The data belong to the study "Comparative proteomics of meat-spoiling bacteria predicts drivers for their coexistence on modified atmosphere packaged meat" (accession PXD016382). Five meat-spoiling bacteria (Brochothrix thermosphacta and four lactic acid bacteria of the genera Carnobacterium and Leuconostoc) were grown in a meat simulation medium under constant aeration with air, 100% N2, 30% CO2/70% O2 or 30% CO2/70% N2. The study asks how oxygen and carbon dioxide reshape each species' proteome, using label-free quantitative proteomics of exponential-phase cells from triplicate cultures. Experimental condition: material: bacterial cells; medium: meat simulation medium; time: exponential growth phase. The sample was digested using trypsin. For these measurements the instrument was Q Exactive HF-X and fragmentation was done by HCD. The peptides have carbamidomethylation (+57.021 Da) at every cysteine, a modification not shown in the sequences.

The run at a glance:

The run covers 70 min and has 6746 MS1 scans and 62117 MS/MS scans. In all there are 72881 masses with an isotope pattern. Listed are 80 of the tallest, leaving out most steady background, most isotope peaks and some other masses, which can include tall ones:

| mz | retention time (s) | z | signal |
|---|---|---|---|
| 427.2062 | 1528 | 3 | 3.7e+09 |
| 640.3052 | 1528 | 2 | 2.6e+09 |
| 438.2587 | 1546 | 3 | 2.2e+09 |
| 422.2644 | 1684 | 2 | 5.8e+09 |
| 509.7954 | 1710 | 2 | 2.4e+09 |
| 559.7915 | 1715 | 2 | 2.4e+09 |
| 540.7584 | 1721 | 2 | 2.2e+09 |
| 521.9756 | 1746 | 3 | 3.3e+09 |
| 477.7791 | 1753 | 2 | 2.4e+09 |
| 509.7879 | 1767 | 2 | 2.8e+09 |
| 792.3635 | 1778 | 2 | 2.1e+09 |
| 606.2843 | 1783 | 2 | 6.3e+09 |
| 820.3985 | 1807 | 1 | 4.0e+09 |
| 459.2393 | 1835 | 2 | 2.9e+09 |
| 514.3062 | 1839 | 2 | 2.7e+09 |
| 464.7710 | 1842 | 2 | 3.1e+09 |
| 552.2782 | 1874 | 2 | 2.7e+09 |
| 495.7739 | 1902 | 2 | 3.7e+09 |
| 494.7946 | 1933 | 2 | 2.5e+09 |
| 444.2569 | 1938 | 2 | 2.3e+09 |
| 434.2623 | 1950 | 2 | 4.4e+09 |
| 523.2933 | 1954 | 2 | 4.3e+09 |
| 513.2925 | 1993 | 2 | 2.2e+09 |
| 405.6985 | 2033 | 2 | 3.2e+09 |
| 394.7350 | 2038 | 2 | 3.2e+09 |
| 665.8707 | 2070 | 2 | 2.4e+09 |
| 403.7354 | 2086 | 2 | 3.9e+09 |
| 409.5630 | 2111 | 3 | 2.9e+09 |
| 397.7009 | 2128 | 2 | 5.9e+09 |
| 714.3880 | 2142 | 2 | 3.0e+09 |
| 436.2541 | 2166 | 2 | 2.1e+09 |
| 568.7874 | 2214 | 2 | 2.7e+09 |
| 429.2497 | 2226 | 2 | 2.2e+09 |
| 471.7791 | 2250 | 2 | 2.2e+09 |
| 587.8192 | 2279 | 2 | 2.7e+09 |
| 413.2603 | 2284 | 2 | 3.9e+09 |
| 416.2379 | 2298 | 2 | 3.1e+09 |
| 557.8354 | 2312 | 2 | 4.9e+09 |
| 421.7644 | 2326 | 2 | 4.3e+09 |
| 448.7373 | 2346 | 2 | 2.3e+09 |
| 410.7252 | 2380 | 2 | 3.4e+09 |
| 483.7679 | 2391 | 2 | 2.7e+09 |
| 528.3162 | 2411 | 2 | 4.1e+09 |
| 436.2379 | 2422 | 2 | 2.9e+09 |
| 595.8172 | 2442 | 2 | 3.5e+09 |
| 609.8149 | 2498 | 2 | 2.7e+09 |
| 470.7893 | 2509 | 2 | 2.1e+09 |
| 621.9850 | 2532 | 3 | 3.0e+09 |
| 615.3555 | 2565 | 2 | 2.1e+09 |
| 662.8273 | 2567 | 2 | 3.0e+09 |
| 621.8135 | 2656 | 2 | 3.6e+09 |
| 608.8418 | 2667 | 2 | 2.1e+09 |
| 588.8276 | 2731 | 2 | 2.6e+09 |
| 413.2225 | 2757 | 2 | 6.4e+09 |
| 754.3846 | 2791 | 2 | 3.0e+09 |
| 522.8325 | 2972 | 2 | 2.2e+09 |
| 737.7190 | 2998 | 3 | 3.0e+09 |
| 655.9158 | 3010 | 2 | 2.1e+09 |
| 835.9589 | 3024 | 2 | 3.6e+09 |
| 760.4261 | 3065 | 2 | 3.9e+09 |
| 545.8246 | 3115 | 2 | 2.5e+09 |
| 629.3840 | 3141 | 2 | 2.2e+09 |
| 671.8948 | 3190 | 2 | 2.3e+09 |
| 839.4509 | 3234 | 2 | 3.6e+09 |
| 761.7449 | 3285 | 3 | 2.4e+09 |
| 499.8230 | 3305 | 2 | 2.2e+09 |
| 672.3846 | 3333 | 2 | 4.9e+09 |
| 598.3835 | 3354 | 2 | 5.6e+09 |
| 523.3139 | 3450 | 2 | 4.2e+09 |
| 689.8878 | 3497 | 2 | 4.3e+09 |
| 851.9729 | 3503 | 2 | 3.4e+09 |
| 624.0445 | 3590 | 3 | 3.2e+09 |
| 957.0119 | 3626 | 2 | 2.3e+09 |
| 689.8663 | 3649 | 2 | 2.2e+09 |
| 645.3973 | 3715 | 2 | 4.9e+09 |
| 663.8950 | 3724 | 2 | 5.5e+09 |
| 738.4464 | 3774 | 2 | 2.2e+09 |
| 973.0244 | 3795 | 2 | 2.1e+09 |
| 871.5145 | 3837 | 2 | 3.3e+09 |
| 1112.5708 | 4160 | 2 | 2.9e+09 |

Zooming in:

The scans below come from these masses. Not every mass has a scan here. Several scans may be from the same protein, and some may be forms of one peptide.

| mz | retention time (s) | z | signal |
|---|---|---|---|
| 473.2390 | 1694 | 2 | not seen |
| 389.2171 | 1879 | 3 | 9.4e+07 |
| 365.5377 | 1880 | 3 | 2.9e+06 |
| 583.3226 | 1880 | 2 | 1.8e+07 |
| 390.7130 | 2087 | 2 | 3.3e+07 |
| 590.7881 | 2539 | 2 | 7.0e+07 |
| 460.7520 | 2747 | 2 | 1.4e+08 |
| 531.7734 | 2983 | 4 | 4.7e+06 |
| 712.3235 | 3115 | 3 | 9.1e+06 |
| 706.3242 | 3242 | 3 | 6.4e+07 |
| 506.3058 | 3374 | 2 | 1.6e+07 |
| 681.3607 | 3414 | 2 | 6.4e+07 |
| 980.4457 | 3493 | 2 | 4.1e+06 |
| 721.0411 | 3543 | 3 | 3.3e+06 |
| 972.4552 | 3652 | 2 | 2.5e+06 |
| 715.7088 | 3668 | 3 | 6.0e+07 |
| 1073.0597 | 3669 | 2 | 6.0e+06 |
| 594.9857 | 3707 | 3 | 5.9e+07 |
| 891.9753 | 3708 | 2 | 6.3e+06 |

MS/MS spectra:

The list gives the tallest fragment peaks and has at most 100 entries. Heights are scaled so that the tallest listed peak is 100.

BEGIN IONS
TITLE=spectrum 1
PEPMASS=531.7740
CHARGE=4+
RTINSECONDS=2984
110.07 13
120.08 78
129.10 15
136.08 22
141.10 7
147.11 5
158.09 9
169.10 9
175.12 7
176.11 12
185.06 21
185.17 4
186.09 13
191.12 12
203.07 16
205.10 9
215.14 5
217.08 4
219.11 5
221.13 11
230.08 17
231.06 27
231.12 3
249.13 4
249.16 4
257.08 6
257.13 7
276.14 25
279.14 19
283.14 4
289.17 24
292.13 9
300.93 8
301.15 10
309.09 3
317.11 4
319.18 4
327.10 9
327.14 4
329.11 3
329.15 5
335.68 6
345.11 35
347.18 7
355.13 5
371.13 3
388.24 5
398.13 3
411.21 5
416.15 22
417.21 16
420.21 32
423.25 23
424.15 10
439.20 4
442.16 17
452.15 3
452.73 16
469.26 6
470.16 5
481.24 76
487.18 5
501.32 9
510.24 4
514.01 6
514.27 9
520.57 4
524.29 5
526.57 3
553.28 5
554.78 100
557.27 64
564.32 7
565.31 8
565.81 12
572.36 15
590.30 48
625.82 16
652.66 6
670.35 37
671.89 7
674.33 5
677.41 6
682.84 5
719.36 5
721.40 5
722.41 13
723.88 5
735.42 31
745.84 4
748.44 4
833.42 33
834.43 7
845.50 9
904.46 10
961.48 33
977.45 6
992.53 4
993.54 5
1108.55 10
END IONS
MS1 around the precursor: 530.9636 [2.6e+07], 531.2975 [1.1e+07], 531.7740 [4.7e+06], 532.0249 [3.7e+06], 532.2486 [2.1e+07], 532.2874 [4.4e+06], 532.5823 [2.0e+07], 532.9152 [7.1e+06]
Assignments: imm. F = 120.08, imm. Y = 136.08, imm. H = 110.07, b11-NH3 2+ = 565.81, y1-NH3 = 158.09, y17 4+ isotope = 514.27, b2 = 169.10, b11-H2O 2+ = 565.31, a2 = 141.10, y1 = 175.12, y17 4+ = 514.01, y3 = 469.26, y16 3+ = 652.66, y7 = 977.45, y5 = 719.36, y8 2+ = 553.28, y11 2+ = 723.88
Proposed peptides:
#1 APSGHEVELVKEESYFFR (uncertain)
Source protein: a variant or close relative of Methionine--tRNA ligase (metG, A0AAW8R6U2), if the peptide is right
Apparently also in the isolation window: DDNAAFGAYLHMGGR [z=3] - b2 = 231.06, y3 = 289.17, b3 = 345.11, b4 = 416.15, y4 = 420.21, y5 = 557.27, y6 = 670.35, y7 = 833.42, y8 = 904.46, y9 = 961.48, y10 = 1108.55

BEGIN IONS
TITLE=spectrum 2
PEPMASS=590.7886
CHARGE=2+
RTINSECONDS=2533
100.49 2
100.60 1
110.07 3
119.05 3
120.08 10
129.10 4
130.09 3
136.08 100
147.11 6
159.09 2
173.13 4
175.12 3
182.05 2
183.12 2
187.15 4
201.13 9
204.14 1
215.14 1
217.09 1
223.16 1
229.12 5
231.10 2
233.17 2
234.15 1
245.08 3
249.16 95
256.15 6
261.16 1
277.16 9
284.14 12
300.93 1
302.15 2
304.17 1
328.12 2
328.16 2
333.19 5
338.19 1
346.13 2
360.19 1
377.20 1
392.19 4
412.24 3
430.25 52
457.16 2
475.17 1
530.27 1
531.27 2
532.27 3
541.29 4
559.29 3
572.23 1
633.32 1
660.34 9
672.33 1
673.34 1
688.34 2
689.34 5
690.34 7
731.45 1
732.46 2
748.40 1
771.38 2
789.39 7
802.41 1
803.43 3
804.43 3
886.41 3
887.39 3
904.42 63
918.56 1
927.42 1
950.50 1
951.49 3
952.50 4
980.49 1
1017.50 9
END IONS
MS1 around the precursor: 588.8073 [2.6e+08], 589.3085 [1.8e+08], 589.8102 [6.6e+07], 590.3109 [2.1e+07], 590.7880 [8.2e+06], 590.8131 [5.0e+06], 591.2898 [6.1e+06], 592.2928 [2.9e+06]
Assignments: imm. Y = 136.08, a2 = 249.16, y7 = 904.42, y3 = 430.25, int(PW) = 284.14, b2 = 277.16, y8 = 1017.50, y5 = 660.34, int(ID-CO) = 201.13, y6 = 789.39, y1 = 147.11, int(PW-CO) = 256.15, int(ID) = 229.12, y2 = 333.19, b3 = 392.19, y1-H2O = 129.10, y4-H2O = 541.29, y3-H2O = 412.24, y4 = 559.29, y7-H2O = 886.41, int(DE) = 245.08, y1-NH3 = 130.09, y7-NH3 = 887.39, y6-H2O = 771.38, int(DET-H2O) = 328.12, int(DET) = 346.13, int(ET) = 231.10, int(TEP) = 328.16, imm. W = 159.09, int(DETE) = 475.17, int(DE-CO) = 217.09
Proposed peptides:
#1 YIDETEPWK (secure)
Source protein: Methionine--tRNA ligase (metG, A0AAW8R6U2)

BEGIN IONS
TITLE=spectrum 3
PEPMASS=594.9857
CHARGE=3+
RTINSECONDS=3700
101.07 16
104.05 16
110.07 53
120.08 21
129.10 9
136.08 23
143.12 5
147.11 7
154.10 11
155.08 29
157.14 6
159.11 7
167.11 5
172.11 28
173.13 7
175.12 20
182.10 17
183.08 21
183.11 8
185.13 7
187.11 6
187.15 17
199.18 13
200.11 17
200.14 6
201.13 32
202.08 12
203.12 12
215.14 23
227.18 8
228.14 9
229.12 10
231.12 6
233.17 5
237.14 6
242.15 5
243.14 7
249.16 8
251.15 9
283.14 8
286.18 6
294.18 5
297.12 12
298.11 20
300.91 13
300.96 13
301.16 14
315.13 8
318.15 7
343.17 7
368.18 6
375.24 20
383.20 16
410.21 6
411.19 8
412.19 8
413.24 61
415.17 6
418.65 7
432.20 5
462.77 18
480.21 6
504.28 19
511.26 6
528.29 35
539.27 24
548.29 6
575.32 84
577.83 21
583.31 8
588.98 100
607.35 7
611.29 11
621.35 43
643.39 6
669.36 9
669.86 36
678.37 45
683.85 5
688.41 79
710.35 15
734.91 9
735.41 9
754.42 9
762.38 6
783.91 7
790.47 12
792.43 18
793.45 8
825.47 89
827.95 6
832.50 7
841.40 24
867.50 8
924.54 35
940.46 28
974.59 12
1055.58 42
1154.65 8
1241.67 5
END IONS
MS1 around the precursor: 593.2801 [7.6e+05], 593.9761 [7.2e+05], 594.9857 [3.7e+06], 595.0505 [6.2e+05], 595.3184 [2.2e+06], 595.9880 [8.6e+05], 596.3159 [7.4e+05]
Assignments: precursor-H2O 3+ = 588.98, y7 = 825.47, y5 = 575.32, y6 = 688.41, y7 2+ = 413.24, imm. H = 110.07, y12 2+ = 678.37, y11 2+ = 621.35, y9 = 1055.58, y12-NH3 2+ = 669.86, y9 2+ = 528.29, y8 = 924.54, int(SL) = 201.13, b9-H2O = 940.46, a2 = 172.11, b8-H2O = 841.40, b10-H2O 2+ = 539.27, b2-NH3 = 183.08, y10 2+ = 577.83, b3-NH3 = 298.11, y3 = 375.24, y1 = 175.12, y4 = 504.28, y14 2+ = 792.43, y8 2+ = 462.77, b2 = 200.11, b2-H2O = 182.10, a1 = 101.07, imm. M = 104.05, b7-H2O = 710.35, int(NSV) = 301.16, int(VM-CO) = 203.12, b3-H2O = 297.12, int(NS) = 202.08, b6-H2O = 611.29, int(DL) = 229.12, int(LN) = 228.14, y12-H2O 2+ = 669.36, y13 2+ isotope = 735.41, y13 2+ = 734.91, int(HL) = 251.15, b4-NH3 = 411.19, int(NSV-H2O) = 283.14, b3 = 315.13, y10 = 1154.65, int(SL-H2O) = 183.11, int(SVM) = 318.15, int(LA) = 185.13, int(SV-CO) = 159.11, int(SL-CO) = 173.13, int(DLN) = 343.17, y14-NH3 2+ = 783.91, int(MVH) = 368.18, int(VM) = 231.12, int(LA-CO) = 157.14, int(SV) = 187.11, int(LN-CO) = 200.14, int(VH) = 237.14, y15 2+ = 827.95, b4-H2O = 410.21, int(NSVM) = 432.20, y11 = 1241.67
Proposed peptides:
#1 QADLNSVMVHLAESLR (secure)
Source protein: Methionine--tRNA ligase (metG, A0AAW8R6U2)

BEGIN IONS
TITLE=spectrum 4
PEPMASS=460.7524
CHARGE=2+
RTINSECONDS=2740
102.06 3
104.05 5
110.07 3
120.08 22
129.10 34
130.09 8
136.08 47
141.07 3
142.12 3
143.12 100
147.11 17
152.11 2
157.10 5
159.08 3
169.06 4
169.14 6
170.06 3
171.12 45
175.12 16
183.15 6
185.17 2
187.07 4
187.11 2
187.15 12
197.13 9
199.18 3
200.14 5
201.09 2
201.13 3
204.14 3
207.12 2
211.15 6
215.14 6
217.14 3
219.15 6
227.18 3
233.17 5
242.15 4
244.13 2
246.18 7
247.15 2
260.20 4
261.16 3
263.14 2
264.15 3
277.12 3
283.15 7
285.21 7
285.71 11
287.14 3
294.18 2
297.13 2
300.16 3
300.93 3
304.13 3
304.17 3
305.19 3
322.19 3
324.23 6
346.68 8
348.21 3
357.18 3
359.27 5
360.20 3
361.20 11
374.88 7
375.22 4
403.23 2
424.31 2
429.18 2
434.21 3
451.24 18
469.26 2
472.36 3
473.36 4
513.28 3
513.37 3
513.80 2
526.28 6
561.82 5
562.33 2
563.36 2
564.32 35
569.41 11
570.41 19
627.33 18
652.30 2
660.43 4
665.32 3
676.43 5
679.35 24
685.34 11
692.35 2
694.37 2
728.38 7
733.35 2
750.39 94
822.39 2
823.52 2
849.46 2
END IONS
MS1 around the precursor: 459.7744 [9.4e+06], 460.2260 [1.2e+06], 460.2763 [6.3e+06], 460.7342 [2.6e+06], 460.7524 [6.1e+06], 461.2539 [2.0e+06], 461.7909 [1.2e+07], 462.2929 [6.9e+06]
Assignments: a2 = 143.12, y6 = 750.39, b2 = 171.12, y4 = 564.32, y5 = 679.35, imm. F = 120.08, y3 = 451.24, y1 = 175.12, int(IF-CO) = 233.17, int(AD) = 187.07, b3 = 242.15, y3-NH3 = 434.21, int(ADI) = 300.16, b4 = 357.18, int(IF) = 261.16, int(AD-CO) = 159.08, int(FE) = 277.12, y2 = 304.17, imm. E = 102.06, y2-NH3 = 287.14, y7 = 849.46
Proposed peptides:
#1 AVADIFER (secure)
Source protein: Methionine--tRNA ligase (metG, A0AAW8R6U2)

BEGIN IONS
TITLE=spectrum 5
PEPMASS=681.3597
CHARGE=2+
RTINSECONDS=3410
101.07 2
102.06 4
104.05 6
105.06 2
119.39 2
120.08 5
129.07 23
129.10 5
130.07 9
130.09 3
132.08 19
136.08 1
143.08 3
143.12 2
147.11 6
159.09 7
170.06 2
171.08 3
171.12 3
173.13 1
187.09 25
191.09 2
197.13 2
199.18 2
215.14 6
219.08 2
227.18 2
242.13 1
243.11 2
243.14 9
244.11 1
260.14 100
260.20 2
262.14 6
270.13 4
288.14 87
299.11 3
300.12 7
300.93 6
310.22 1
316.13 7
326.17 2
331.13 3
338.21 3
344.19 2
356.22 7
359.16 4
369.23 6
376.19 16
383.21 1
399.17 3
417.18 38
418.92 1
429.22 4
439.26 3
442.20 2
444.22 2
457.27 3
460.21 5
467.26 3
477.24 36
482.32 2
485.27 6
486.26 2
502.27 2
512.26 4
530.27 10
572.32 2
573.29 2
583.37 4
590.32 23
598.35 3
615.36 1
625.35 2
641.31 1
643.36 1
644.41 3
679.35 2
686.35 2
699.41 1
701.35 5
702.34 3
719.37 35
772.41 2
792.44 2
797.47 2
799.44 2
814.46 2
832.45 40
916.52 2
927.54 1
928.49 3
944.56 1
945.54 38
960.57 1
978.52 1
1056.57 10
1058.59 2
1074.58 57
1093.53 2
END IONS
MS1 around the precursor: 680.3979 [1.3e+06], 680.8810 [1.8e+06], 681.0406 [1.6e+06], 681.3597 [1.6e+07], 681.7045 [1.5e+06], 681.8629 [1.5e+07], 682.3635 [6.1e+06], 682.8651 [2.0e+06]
Assignments: a2 = 260.14, b2 = 288.14, y9 = 1074.58, y7 = 832.45, y8 = 945.54, b3 = 417.18, y4 = 477.24, y6 = 719.37, y5 = 590.32, y3 = 376.19, b4 = 530.27, y9-H2O = 1056.57, int(EL) = 243.14, imm. W = 159.09, int(ELL) = 356.22, int(WE) = 316.13, y2 = 262.14, int(ELLE) = 485.27, int(IT) = 215.14, y1 = 147.11, y6-H2O = 701.35, y1-H2O = 129.10, y4-NH3 = 460.21, b2-H2O = 270.13, y3-NH3 = 359.16, imm. E = 102.06, int(WEL) = 429.22, b4-H2O = 512.26, int(ELL-H2O) = 338.21, b3-H2O = 399.17, int(TND) = 331.13, int(LEIT) = 457.27, y6-NH3 = 702.34, y1-NH3 = 130.09, a4 = 502.27, int(LL) = 227.18, int(LL-CO) = 199.18, int(IT-H2O) = 197.13, b5-H2O = 625.35, y5-H2O = 572.32, int(EIT) = 344.19, int(EIT-H2O) = 326.17
Proposed peptides:
#1 TWELLEITNDK (secure)
Source protein: Methionine--tRNA ligase (metG, A0AAW8R6U2)

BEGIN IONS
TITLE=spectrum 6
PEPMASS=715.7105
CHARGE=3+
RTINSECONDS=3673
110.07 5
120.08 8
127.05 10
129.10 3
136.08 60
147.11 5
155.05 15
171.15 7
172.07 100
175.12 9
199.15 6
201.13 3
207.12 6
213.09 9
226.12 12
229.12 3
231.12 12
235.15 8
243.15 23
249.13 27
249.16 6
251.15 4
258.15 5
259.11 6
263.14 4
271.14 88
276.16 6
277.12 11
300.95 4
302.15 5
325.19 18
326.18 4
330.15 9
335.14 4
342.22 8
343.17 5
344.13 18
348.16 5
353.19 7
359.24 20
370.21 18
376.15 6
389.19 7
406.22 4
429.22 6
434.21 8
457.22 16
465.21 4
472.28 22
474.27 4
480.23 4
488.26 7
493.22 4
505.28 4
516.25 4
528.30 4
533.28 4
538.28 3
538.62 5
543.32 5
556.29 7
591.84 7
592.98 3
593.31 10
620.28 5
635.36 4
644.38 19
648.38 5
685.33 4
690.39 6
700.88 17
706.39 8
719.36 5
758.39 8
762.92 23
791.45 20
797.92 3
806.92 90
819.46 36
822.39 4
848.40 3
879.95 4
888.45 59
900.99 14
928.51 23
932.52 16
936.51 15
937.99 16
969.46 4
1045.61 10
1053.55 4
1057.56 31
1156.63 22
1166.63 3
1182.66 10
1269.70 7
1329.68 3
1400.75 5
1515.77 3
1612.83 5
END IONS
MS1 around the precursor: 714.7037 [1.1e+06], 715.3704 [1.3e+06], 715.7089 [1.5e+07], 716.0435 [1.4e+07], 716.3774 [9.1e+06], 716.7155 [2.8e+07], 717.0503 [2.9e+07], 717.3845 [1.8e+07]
Assignments: b2 = 172.07, y14 2+ = 806.92, b3 = 271.14, imm. Y = 136.08, y15 2+ = 888.45, y9 = 1057.56, y8 = 928.51, a3 = 243.15, y10 = 1156.63, y3 = 359.24, y7 = 791.45, y6 = 644.38, b4 = 370.21, int(PDM) = 344.13, y12 2+ = 700.88, int(PDML) = 457.22, y16 2+ = 937.99, b2-NH3 = 155.05, int(PD) = 213.09, y1 = 175.12, int(VY-CO) = 235.15, y13 2+ = 758.39, imm. F = 120.08, y3-NH3 = 342.22, int(PDMLV) = 556.29, y11 = 1269.70, b4-NH3 = 353.19, int(VV-CO) = 171.15, int(VV) = 199.15, int(YPD) = 376.15, y12 = 1400.75, imm. H = 110.07, y14 = 1612.83, int(PDMLVE) = 685.33, y15-NH3 2+ = 879.95, int(VY) = 263.14, y4 = 474.27, a5 = 505.28, y11 2+ = 635.36, b5 = 533.28, b5-NH3 = 516.25, y14-H2O 2+ = 797.92, int(VE-CO) = 201.13, int(VE) = 229.12, y13 = 1515.77
Proposed peptides:
#1 GNVVYPDMLVEHFGLDALR (secure)
Source protein: Methionine--tRNA ligase (metG, A0AAW8R6U2)

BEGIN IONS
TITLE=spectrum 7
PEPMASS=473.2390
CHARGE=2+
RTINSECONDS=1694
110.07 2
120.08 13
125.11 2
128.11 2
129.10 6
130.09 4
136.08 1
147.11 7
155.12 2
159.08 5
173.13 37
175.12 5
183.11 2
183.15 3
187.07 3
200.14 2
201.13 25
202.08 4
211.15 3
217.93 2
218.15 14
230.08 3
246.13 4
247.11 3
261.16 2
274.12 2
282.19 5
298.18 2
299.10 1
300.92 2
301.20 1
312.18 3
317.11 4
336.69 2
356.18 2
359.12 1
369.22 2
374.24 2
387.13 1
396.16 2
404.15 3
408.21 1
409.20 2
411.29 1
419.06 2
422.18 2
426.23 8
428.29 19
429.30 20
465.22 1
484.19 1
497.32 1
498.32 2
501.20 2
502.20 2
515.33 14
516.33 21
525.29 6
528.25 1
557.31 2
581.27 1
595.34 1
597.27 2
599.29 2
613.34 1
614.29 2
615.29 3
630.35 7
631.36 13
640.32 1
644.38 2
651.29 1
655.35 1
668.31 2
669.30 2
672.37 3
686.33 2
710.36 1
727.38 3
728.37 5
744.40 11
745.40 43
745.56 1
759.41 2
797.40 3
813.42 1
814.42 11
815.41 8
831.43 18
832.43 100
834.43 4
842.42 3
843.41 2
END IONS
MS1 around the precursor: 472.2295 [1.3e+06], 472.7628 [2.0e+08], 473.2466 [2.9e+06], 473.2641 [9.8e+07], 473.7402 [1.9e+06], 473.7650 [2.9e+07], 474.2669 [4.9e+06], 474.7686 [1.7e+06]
Assignments: y1 = 147.11, y1-H2O = 129.10, a2 = 159.08, y1-NH3 = 130.09, b2 = 187.07, y3 = 261.16, y8 = 759.41, y7 = 644.38, y4 = 374.24, y9-NH3 = 813.42, b4 = 359.12
Proposed peptides:
#1 DADGNVIGGK (favoured)
Source protein: Methionine--tRNA ligase (metG, A0AAW8R6U2), if the peptide is right
Apparently also in the isolation window: ISNDSPIAK [z=2] - b2 = 201.13, y2 = 218.15, y4 = 428.29, y5 = 515.33, b6 = 614.29, y6 = 630.35, y7 = 744.40, y8 = 831.43

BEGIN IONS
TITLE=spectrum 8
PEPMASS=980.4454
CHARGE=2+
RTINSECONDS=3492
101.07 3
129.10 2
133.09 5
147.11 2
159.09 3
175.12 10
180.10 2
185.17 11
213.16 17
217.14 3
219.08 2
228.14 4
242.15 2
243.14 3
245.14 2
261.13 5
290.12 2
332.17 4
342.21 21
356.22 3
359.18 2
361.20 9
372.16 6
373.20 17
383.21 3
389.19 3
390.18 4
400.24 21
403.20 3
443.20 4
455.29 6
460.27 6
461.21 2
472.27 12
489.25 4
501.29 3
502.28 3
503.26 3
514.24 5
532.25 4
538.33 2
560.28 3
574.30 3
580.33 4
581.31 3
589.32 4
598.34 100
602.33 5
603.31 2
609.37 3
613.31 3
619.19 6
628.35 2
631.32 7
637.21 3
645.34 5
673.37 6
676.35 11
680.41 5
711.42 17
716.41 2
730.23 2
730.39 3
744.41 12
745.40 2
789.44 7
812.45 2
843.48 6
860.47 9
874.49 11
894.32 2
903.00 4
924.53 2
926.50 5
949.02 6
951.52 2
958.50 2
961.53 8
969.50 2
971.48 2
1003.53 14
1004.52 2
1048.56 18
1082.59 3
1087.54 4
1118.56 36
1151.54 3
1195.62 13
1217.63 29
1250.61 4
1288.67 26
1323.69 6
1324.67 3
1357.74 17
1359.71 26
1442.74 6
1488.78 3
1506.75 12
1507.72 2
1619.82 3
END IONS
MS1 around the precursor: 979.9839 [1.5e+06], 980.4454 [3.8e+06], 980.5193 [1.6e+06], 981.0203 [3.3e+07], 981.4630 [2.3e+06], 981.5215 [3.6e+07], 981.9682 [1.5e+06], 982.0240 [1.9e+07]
Assignments: y9 = 1048.56, y10 = 1195.62, y5 = 676.35, y1 = 175.12, y2 = 361.20, y7 = 860.47, y8 = 961.53, y6 = 789.44, y11 = 1323.69, b5-H2O = 619.19, y3 = 460.27, y4 = 589.32, imm. Q = 101.07, imm. W = 159.09, b5 = 637.21, b7-H2O = 894.32
Proposed peptides:
#1 EMDNM(ox)QFSTALSEVWR (probable)
Source protein: Methionine--tRNA ligase (metG, A0AAW8R6U2)
Apparently also in the isolation window: VLELM(ox)AAVDEYIPTPQR [z=2] - b2 = 213.16, b3 = 342.21, y3 = 400.24, b4 = 455.29, y5 = 598.34, b5 = 602.33, b6 = 673.37, y6 = 711.42, b7 = 744.41, b8 = 843.48, y7 = 874.49, b9 = 958.50, y8 = 1003.53, b10 = 1087.54, y9 = 1118.56, y10 = 1217.63, b11 = 1250.61, y11 = 1288.67, y12 = 1359.71, y13 = 1506.75

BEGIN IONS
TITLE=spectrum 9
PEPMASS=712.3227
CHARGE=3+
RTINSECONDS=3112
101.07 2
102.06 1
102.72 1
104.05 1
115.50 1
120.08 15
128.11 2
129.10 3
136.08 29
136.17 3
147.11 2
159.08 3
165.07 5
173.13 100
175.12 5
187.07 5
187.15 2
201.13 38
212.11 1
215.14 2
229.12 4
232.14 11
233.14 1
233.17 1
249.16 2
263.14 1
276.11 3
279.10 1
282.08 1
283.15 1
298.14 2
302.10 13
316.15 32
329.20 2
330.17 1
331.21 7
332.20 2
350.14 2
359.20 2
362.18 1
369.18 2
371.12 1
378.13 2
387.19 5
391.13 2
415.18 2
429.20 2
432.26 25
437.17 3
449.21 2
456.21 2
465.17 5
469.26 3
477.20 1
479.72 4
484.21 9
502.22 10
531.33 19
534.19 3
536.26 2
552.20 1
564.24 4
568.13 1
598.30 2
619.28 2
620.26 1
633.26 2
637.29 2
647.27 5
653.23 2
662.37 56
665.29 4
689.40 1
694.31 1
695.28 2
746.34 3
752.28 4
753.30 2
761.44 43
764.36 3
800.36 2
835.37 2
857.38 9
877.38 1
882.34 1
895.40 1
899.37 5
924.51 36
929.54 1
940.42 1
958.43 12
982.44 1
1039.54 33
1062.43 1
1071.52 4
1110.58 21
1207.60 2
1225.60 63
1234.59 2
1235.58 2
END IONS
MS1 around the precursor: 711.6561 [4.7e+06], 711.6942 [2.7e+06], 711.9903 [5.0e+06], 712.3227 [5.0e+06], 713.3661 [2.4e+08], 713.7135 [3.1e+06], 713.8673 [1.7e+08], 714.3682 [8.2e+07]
Assignments: imm. Y = 136.08, imm. F = 120.08, y9 = 958.43, y8 = 857.38, b7 = 899.37, y10 = 1071.52, y9 2+ = 479.72, y1-H2O = 129.10, b2 = 276.11, y4 = 469.26, y7 = 800.36, y8 2+ = 429.20, y3 = 332.20, y1 = 147.11, b3 = 391.13, b5 = 653.23, y11 isotope = 1235.58, y5 = 598.30, y11 = 1234.59, imm. Q = 101.07, b7-CH4SO = 835.37, b8 = 1062.43, y9-H2O = 940.42, b2-CH4SO = 212.11, b7-NH3 = 882.34, imm. M = 104.05, imm. E = 102.06
Proposed peptides:
#1 M(ox)QDFDVFYLTGSDEHGQK selected as M+2 (probable)
Source protein: Methionine--tRNA ligase (metG, A0AAW8R6U2)

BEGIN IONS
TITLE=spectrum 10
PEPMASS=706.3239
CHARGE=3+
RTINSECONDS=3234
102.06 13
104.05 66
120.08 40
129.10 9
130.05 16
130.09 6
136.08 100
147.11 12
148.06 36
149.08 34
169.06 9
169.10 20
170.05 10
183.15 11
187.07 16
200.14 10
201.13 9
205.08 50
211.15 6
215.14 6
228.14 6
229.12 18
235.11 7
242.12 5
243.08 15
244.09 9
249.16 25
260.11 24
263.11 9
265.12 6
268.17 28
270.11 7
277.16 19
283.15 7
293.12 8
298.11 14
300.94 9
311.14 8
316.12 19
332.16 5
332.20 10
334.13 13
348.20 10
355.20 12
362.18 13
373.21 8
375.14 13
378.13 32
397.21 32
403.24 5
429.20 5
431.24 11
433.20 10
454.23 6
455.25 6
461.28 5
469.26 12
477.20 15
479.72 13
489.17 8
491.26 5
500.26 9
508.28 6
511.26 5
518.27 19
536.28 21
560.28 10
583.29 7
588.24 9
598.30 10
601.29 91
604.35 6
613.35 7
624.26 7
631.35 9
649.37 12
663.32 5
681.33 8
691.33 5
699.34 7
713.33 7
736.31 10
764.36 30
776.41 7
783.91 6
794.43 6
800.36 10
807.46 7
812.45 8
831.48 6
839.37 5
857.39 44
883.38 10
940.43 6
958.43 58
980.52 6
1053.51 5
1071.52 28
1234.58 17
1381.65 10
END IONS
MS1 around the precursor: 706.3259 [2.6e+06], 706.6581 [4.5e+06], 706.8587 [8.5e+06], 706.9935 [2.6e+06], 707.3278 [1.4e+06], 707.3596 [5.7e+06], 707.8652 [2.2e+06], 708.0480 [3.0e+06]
Assignments: imm. Y = 136.08, imm. M = 104.05, y9 = 958.43, y8 = 857.39, imm. F = 120.08, int(DFD) = 378.13, y10 = 1071.52, b2 = 260.11, y11 = 1234.58, int(DFDV) = 477.20, b2-NH3 = 243.08, imm. E = 102.06, y9 2+ = 479.72, int(FDV) = 362.18, b3 = 375.14, y4 = 469.26, y1 = 147.11, b6 = 736.31, b7 = 883.38, y7 = 800.36, y5 = 598.30, y12 = 1381.65, y1-H2O = 129.10, y6 = 713.33, y1-NH3 = 130.09, y9-H2O = 940.43, y8 2+ = 429.20, y12 2+ = 691.33, y8-H2O = 839.37, y10-H2O = 1053.51
Proposed peptides:
#1 MQDFDVFYLTGSDEHGQK (secure)
Source protein: Methionine--tRNA ligase (metG, A0AAW8R6U2)
Apparently also in the isolation window: YLSTALYPAVEGE [z=2] - y1 = 148.06, y2 = 205.08, b2 = 277.16, y3 = 334.13, y4 = 433.20, b5 = 536.28, y6 = 601.29, b6 = 649.37, y7 = 764.36, b9 = 980.52

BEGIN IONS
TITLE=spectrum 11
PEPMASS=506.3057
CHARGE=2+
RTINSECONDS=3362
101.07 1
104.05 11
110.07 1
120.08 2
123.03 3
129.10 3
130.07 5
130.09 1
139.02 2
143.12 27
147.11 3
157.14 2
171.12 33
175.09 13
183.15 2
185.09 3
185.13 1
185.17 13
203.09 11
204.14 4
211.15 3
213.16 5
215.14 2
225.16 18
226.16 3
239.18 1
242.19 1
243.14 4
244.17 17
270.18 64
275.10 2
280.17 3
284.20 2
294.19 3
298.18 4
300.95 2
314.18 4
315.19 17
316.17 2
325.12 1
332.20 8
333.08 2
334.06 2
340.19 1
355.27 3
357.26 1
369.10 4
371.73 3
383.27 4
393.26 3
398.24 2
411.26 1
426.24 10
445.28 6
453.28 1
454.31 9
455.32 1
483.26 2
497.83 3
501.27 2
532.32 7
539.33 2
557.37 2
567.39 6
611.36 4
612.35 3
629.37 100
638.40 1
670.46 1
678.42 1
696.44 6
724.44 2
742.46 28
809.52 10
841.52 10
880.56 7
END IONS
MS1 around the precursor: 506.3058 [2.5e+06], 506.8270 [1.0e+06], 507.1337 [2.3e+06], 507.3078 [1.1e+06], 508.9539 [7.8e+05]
Assignments: y2 = 244.17, a2 = 175.09, b2 = 203.09, imm. M = 104.05, y7 = 809.52, y4 = 454.31, y8 = 880.56, y6 = 696.44, y5 = 567.39, y2-H2O = 226.16, y1 = 147.11, y1-H2O = 129.10, y5 2+ = 284.20, b3 = 316.17, y3 = 357.26, y1-NH3 = 130.09, y6-H2O = 678.42
Proposed peptides:
#1 MALELPLPK (secure)
Source protein: Methionine--tRNA ligase (metG, A0AAW8R6U2)

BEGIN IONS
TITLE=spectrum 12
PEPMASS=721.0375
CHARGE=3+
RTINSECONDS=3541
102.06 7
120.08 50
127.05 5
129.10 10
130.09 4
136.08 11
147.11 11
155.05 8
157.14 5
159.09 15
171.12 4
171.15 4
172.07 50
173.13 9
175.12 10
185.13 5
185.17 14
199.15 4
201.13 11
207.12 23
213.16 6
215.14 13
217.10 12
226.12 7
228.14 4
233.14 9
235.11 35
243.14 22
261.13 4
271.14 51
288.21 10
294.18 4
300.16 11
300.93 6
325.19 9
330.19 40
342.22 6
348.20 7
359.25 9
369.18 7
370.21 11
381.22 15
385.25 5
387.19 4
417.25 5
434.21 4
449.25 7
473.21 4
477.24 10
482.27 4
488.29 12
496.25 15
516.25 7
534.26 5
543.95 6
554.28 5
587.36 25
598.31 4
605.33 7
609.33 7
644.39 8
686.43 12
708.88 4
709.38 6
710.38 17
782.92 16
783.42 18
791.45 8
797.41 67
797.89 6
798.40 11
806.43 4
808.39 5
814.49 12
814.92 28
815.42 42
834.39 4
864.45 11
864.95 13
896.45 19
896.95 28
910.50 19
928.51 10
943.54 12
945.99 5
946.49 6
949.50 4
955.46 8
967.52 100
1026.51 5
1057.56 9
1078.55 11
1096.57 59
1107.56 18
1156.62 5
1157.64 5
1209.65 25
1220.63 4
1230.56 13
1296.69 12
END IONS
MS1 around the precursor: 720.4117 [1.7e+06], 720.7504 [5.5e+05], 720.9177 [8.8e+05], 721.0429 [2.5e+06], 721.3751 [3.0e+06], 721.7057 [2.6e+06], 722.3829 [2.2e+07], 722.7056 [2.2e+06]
Against scan 6, this peptide measures about 15.98 Da heavier. Shared peaks include that scan's b4, y1, y3, y6, y7, y8, y9 and y10. Shifted by that mass, divided by the ion's charge: scan 6's y12 2+ to 708.88, y14 2+ to 814.92, y15 2+ to 896.45, y16 2+ to 945.99.
Assignments: b3 = 271.14, b2 = 172.07, imm. F = 120.08, y14 2+ isotope = 815.42, y14 2+ = 814.92, y15 2+ isotope = 896.95, y5 = 587.36, y15 2+ = 896.45, y8-H2O = 910.50, y14-CH4SO 2+ isotope = 783.42, y14-CH4SO 2+ = 782.92, y15-CH4SO 2+ isotope = 864.95, int(LDA) = 300.16, b4 = 370.21, imm. Y = 136.08, y15-CH4SO 2+ = 864.45, y1 = 175.12, y2 = 288.21, y8 = 928.51, y9 = 1057.56, y3 = 359.25, y6 = 644.39, y7 = 791.45, b2-NH3 = 155.05, b5-NH3 = 516.25, imm. E = 102.06, y16 2+ isotope = 946.49, y3-NH3 = 342.22, y12 2+ isotope = 709.38, y10 = 1156.62, y16 2+ = 945.99, y5 2+ = 294.18, int(PDM(ox)L) = 473.21, y12 2+ = 708.88
Proposed peptides:
#1 GNVVYPDM(ox)LVEHFGLDALR (secure)
Source protein: Methionine--tRNA ligase (metG, A0AAW8R6U2)
Apparently also in the isolation window: ALAIHAGATGDEIEQVVAELR [z=3] - b2 = 185.13, y3 = 417.25, y7 = 814.49, y8 = 943.54, b12 = 1107.56

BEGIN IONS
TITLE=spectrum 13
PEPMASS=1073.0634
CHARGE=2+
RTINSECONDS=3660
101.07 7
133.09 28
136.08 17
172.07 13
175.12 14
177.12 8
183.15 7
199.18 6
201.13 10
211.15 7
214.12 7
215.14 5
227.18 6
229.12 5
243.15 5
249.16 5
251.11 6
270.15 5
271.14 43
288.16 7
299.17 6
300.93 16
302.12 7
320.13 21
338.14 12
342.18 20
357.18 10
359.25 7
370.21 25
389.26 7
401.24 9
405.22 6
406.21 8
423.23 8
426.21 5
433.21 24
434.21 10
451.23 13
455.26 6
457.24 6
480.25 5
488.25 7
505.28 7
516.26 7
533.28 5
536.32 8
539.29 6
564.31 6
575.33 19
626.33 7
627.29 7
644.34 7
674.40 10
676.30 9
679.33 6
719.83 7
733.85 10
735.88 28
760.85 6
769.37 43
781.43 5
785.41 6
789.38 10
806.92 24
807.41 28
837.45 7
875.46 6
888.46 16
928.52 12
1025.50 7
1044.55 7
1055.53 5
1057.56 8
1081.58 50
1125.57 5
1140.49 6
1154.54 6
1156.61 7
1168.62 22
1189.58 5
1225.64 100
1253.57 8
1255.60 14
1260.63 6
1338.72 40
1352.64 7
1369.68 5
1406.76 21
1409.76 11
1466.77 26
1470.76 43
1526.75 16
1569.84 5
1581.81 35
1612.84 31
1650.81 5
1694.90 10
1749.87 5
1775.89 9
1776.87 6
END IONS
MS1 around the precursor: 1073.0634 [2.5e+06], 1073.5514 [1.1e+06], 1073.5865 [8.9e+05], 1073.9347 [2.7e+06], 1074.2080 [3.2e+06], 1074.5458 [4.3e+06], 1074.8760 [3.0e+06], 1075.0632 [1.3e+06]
The same neutral mass as scan 6, at another charge and at about the same time. Shared peaks include scan 6's b5, y1, y3, y8, y9, y14, y14 2+ and y15 2+.
Assignments: b3 = 271.14, y14 = 1612.84, b4 = 370.21, y14 2+ = 806.92, imm. Y = 136.08, y15 2+ = 888.46, y1 = 175.12, b2 = 172.07, y8 = 928.52, y15 = 1775.89, y9 = 1057.56, y3 = 359.25, a5 = 505.28, y18 2+ = 1044.55, b5 = 533.28, a3 = 243.15
Proposed peptides:
#1 GNVVYPDMLVEHFGLDALR (secure)
Source protein: Methionine--tRNA ligase (metG, A0AAW8R6U2)
Apparently also in the isolation window: VEGMEAHGNSQIVNAIVPLANM(ox)FGYATTLR [z=3] - b2 = 229.12, y3 = 389.26, y7 = 781.43, b11 = 1140.49, y10 = 1189.58, b12 = 1253.57, b13 = 1352.64, y13 = 1470.76, b16 = 1650.81

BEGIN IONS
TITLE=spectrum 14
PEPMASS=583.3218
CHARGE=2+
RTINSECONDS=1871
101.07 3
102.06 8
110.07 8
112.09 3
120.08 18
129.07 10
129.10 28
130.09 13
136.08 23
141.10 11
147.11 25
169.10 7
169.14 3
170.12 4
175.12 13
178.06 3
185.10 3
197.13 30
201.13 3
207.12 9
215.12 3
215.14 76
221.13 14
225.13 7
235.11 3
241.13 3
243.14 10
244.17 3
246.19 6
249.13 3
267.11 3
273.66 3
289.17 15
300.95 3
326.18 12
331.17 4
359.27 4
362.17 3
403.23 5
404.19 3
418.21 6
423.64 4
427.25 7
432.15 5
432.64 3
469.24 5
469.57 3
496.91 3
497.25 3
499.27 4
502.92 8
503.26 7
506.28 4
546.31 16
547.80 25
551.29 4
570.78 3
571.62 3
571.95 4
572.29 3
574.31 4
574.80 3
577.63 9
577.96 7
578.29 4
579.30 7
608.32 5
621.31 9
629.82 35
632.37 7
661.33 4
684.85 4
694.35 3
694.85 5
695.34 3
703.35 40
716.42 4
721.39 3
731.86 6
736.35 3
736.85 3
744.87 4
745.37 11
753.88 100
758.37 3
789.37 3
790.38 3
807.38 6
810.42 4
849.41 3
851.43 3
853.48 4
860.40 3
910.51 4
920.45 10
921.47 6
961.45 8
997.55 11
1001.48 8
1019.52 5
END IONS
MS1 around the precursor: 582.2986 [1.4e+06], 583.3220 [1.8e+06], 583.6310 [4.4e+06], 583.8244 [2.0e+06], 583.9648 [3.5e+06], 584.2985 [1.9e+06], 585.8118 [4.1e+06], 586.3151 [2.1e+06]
Assignments: y1-H2O = 129.10, y1 = 147.11, y10 2+ = 547.80, y1-NH3 = 130.09, a2 = 141.10, y9 = 997.55, b9 = 920.45, imm. H = 110.07, imm. E = 102.06, b2 = 169.10, y7 2+ = 427.25, y2 = 246.19, b8 = 807.38, b10 = 1019.52, y9 2+ = 499.27, precursor-H2O 2+ = 574.31, y6 = 716.42, y3 = 359.27, y8 = 910.51, y7 = 853.48, precursor-NH3 2+ = 574.80, b8 2+ = 404.19, b8-H2O = 789.37
Proposed peptides:
#1 APSGHEVELVK (secure)
Source protein: Methionine--tRNA ligase (metG, A0AAW8R6U2)

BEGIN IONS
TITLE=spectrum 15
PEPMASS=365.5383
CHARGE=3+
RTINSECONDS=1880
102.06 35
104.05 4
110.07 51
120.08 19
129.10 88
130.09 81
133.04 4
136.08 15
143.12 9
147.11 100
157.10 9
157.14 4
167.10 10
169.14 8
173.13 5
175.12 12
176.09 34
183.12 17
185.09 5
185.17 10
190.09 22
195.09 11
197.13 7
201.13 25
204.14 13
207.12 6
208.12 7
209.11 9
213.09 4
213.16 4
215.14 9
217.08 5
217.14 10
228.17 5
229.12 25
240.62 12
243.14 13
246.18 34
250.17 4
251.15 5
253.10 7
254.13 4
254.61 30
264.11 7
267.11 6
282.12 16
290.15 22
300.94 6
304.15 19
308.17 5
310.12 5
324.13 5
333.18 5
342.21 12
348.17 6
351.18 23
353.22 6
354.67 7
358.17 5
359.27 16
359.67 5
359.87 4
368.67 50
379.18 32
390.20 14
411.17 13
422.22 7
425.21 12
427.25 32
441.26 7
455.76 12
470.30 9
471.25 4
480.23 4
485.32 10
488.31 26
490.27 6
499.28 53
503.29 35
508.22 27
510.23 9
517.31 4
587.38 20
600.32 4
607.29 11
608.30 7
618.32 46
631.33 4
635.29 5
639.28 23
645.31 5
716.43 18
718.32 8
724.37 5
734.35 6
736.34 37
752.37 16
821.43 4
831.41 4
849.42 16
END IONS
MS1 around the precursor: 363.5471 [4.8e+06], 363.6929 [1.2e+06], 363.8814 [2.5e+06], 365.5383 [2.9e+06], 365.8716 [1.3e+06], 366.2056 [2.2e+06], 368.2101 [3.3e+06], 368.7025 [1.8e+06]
Against scan 14, this peptide measures about 71.04 Da lighter. The two peak together, so the shorter may have broken off the longer in the ion source. Recurring here: scan 14's y1, y2, y3, y6, y7 2+ and y9 2+. Moved by the same mass, divided by the ion's charge: scan 14's b8 to 736.34 (b7 here), b8 2+ to 368.67 (b7 2+ here), b9 to 849.42 (b8 here).
Assignments: y1 = 147.11, y1-H2O = 129.10, y1-NH3 = 130.09, y9 2+ = 499.28, imm. H = 110.07, b7 2+ = 368.67, b7 = 736.34, imm. E = 102.06, y2 = 246.18, y7 2+ = 427.25, b4 = 379.18, b5 2+ = 254.61, b5 = 508.22, y4 = 488.31, int(EV-CO) = 201.13, int(EV) = 229.12, a4 = 351.18, b4 2+ = 190.09, y5 = 587.38, b6 2+ = 304.15, y6 = 716.43, y3 = 359.27, b8 = 849.42, int(SGH) = 282.12, int(EL) = 243.14, int(SGHE) = 411.17, int(VEL) = 342.21, b8 2+ = 425.21, y8 2+ = 455.76, b6 = 607.29, int(GH) = 195.09, int(GH-CO) = 167.10, int(LV-CO) = 185.17, int(EL-CO) = 215.14, a2 = 157.10, y4-H2O = 470.30, b7-H2O = 718.32, int(SGH-H2O) = 264.11, y9-H2O 2+ = 490.27, int(HE) = 267.11, int(EVE) = 358.17, b2 = 185.09, y2-H2O = 228.17, int(GHE) = 324.13, b7-H2O 2+ = 359.67, int(EVEL) = 471.25, a5 = 480.23, a8 = 821.43, int(LV) = 213.16, b8-H2O = 831.41
Proposed peptides:
#1 PSGHEVELVK (secure)
Source protein: Methionine--tRNA ligase (metG, A0AAW8R6U2)

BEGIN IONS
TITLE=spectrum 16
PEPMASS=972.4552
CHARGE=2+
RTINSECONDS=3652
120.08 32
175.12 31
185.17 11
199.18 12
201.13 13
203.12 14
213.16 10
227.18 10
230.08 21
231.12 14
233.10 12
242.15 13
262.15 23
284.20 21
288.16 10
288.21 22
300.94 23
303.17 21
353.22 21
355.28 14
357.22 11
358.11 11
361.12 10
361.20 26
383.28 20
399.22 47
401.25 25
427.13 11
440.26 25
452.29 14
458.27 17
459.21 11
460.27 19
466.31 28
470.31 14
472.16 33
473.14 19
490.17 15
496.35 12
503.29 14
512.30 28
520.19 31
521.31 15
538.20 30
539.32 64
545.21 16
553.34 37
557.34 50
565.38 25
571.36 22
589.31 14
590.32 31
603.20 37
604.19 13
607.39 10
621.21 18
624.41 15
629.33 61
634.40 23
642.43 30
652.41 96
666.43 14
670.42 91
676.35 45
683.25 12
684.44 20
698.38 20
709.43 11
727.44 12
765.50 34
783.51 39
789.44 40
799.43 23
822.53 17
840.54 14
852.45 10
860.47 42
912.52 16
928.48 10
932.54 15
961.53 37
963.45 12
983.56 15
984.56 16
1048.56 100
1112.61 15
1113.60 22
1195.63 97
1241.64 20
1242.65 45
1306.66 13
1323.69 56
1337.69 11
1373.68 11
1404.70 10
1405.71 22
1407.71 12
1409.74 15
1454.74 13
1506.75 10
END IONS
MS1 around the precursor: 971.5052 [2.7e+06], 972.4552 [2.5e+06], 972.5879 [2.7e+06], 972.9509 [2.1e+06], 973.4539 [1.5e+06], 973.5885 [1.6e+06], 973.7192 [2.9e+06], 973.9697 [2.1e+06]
Against scan 8, this peptide measures about 15.98 Da lighter. Shared peaks include scan 8's y4, y5, y6, y7, y8, y9, y10 and y11.
Assignments: y9 = 1048.56, y10 = 1195.63, y11 = 1323.69, y5 = 676.35, y7 = 860.47, y6 = 789.44, b5-H2O = 603.20, y8 = 961.53, b4-H2O = 472.16, imm. F = 120.08, y1 = 175.12, y2 = 361.20, b4-NH3 = 473.14, y3 = 460.27, b5 = 621.21, b4 = 490.17, y4 = 589.31, y12 = 1454.74, y11-NH3 = 1306.66, precursor-H2O 2+ = 963.45, a2 = 233.10, b3-H2O = 358.11, int(MDN) = 361.12
Proposed peptides:
#1 EMDNMQFSTALSEVWR (probable)
Source protein: Methionine--tRNA ligase (metG, A0AAW8R6U2)

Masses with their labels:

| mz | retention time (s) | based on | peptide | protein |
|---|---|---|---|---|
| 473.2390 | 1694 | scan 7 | DADGNVIGGK (uncertain) | metG, if the peptide is right |
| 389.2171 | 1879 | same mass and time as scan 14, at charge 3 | APSGHEVELVK | metG |
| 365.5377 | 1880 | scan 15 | PSGHEVELVK | metG |
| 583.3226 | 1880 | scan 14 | APSGHEVELVK | metG |
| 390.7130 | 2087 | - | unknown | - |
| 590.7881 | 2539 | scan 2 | YIDETEPWK | metG |
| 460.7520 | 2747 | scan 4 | AVADIFER | metG |
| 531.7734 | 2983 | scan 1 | APSGHEVELVKEESYFFR (uncertain) | a variant or close relative of metG, if the peptide is right |
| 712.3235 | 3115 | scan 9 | M(ox)QDFDVFYLTGSDEHGQK selected as M+2 | metG |
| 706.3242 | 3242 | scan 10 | MQDFDVFYLTGSDEHGQK | metG |
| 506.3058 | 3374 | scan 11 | MALELPLPK | metG |
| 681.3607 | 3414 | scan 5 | TWELLEITNDK | metG |
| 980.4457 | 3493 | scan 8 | EMDNM(ox)QFSTALSEVWR | metG |
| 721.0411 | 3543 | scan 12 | GNVVYPDM(ox)LVEHFGLDALR | metG |
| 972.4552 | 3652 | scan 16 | EMDNMQFSTALSEVWR | metG |
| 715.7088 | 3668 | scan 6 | GNVVYPDMLVEHFGLDALR | metG |
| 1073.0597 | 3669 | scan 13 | GNVVYPDMLVEHFGLDALR | metG |
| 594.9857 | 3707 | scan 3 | QADLNSVMVHLAESLR | metG |
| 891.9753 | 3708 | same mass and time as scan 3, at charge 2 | QADLNSVMVHLAESLR | metG |

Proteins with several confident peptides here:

- Scans 2, 3, 4, 5, 6, 8, 9, 10, 11, 12, 13, 14, 15 and 16: 10 peptides of Methionine--tRNA ligase (metG, A0AAW8R6U2). These scans cover residues 40-57, 83-93, 105-112, 157-167, 287-295, 315-333, 412-427, 435-443 and 451-466 of its 674 residues. Scans 1 and 7 may belong here too.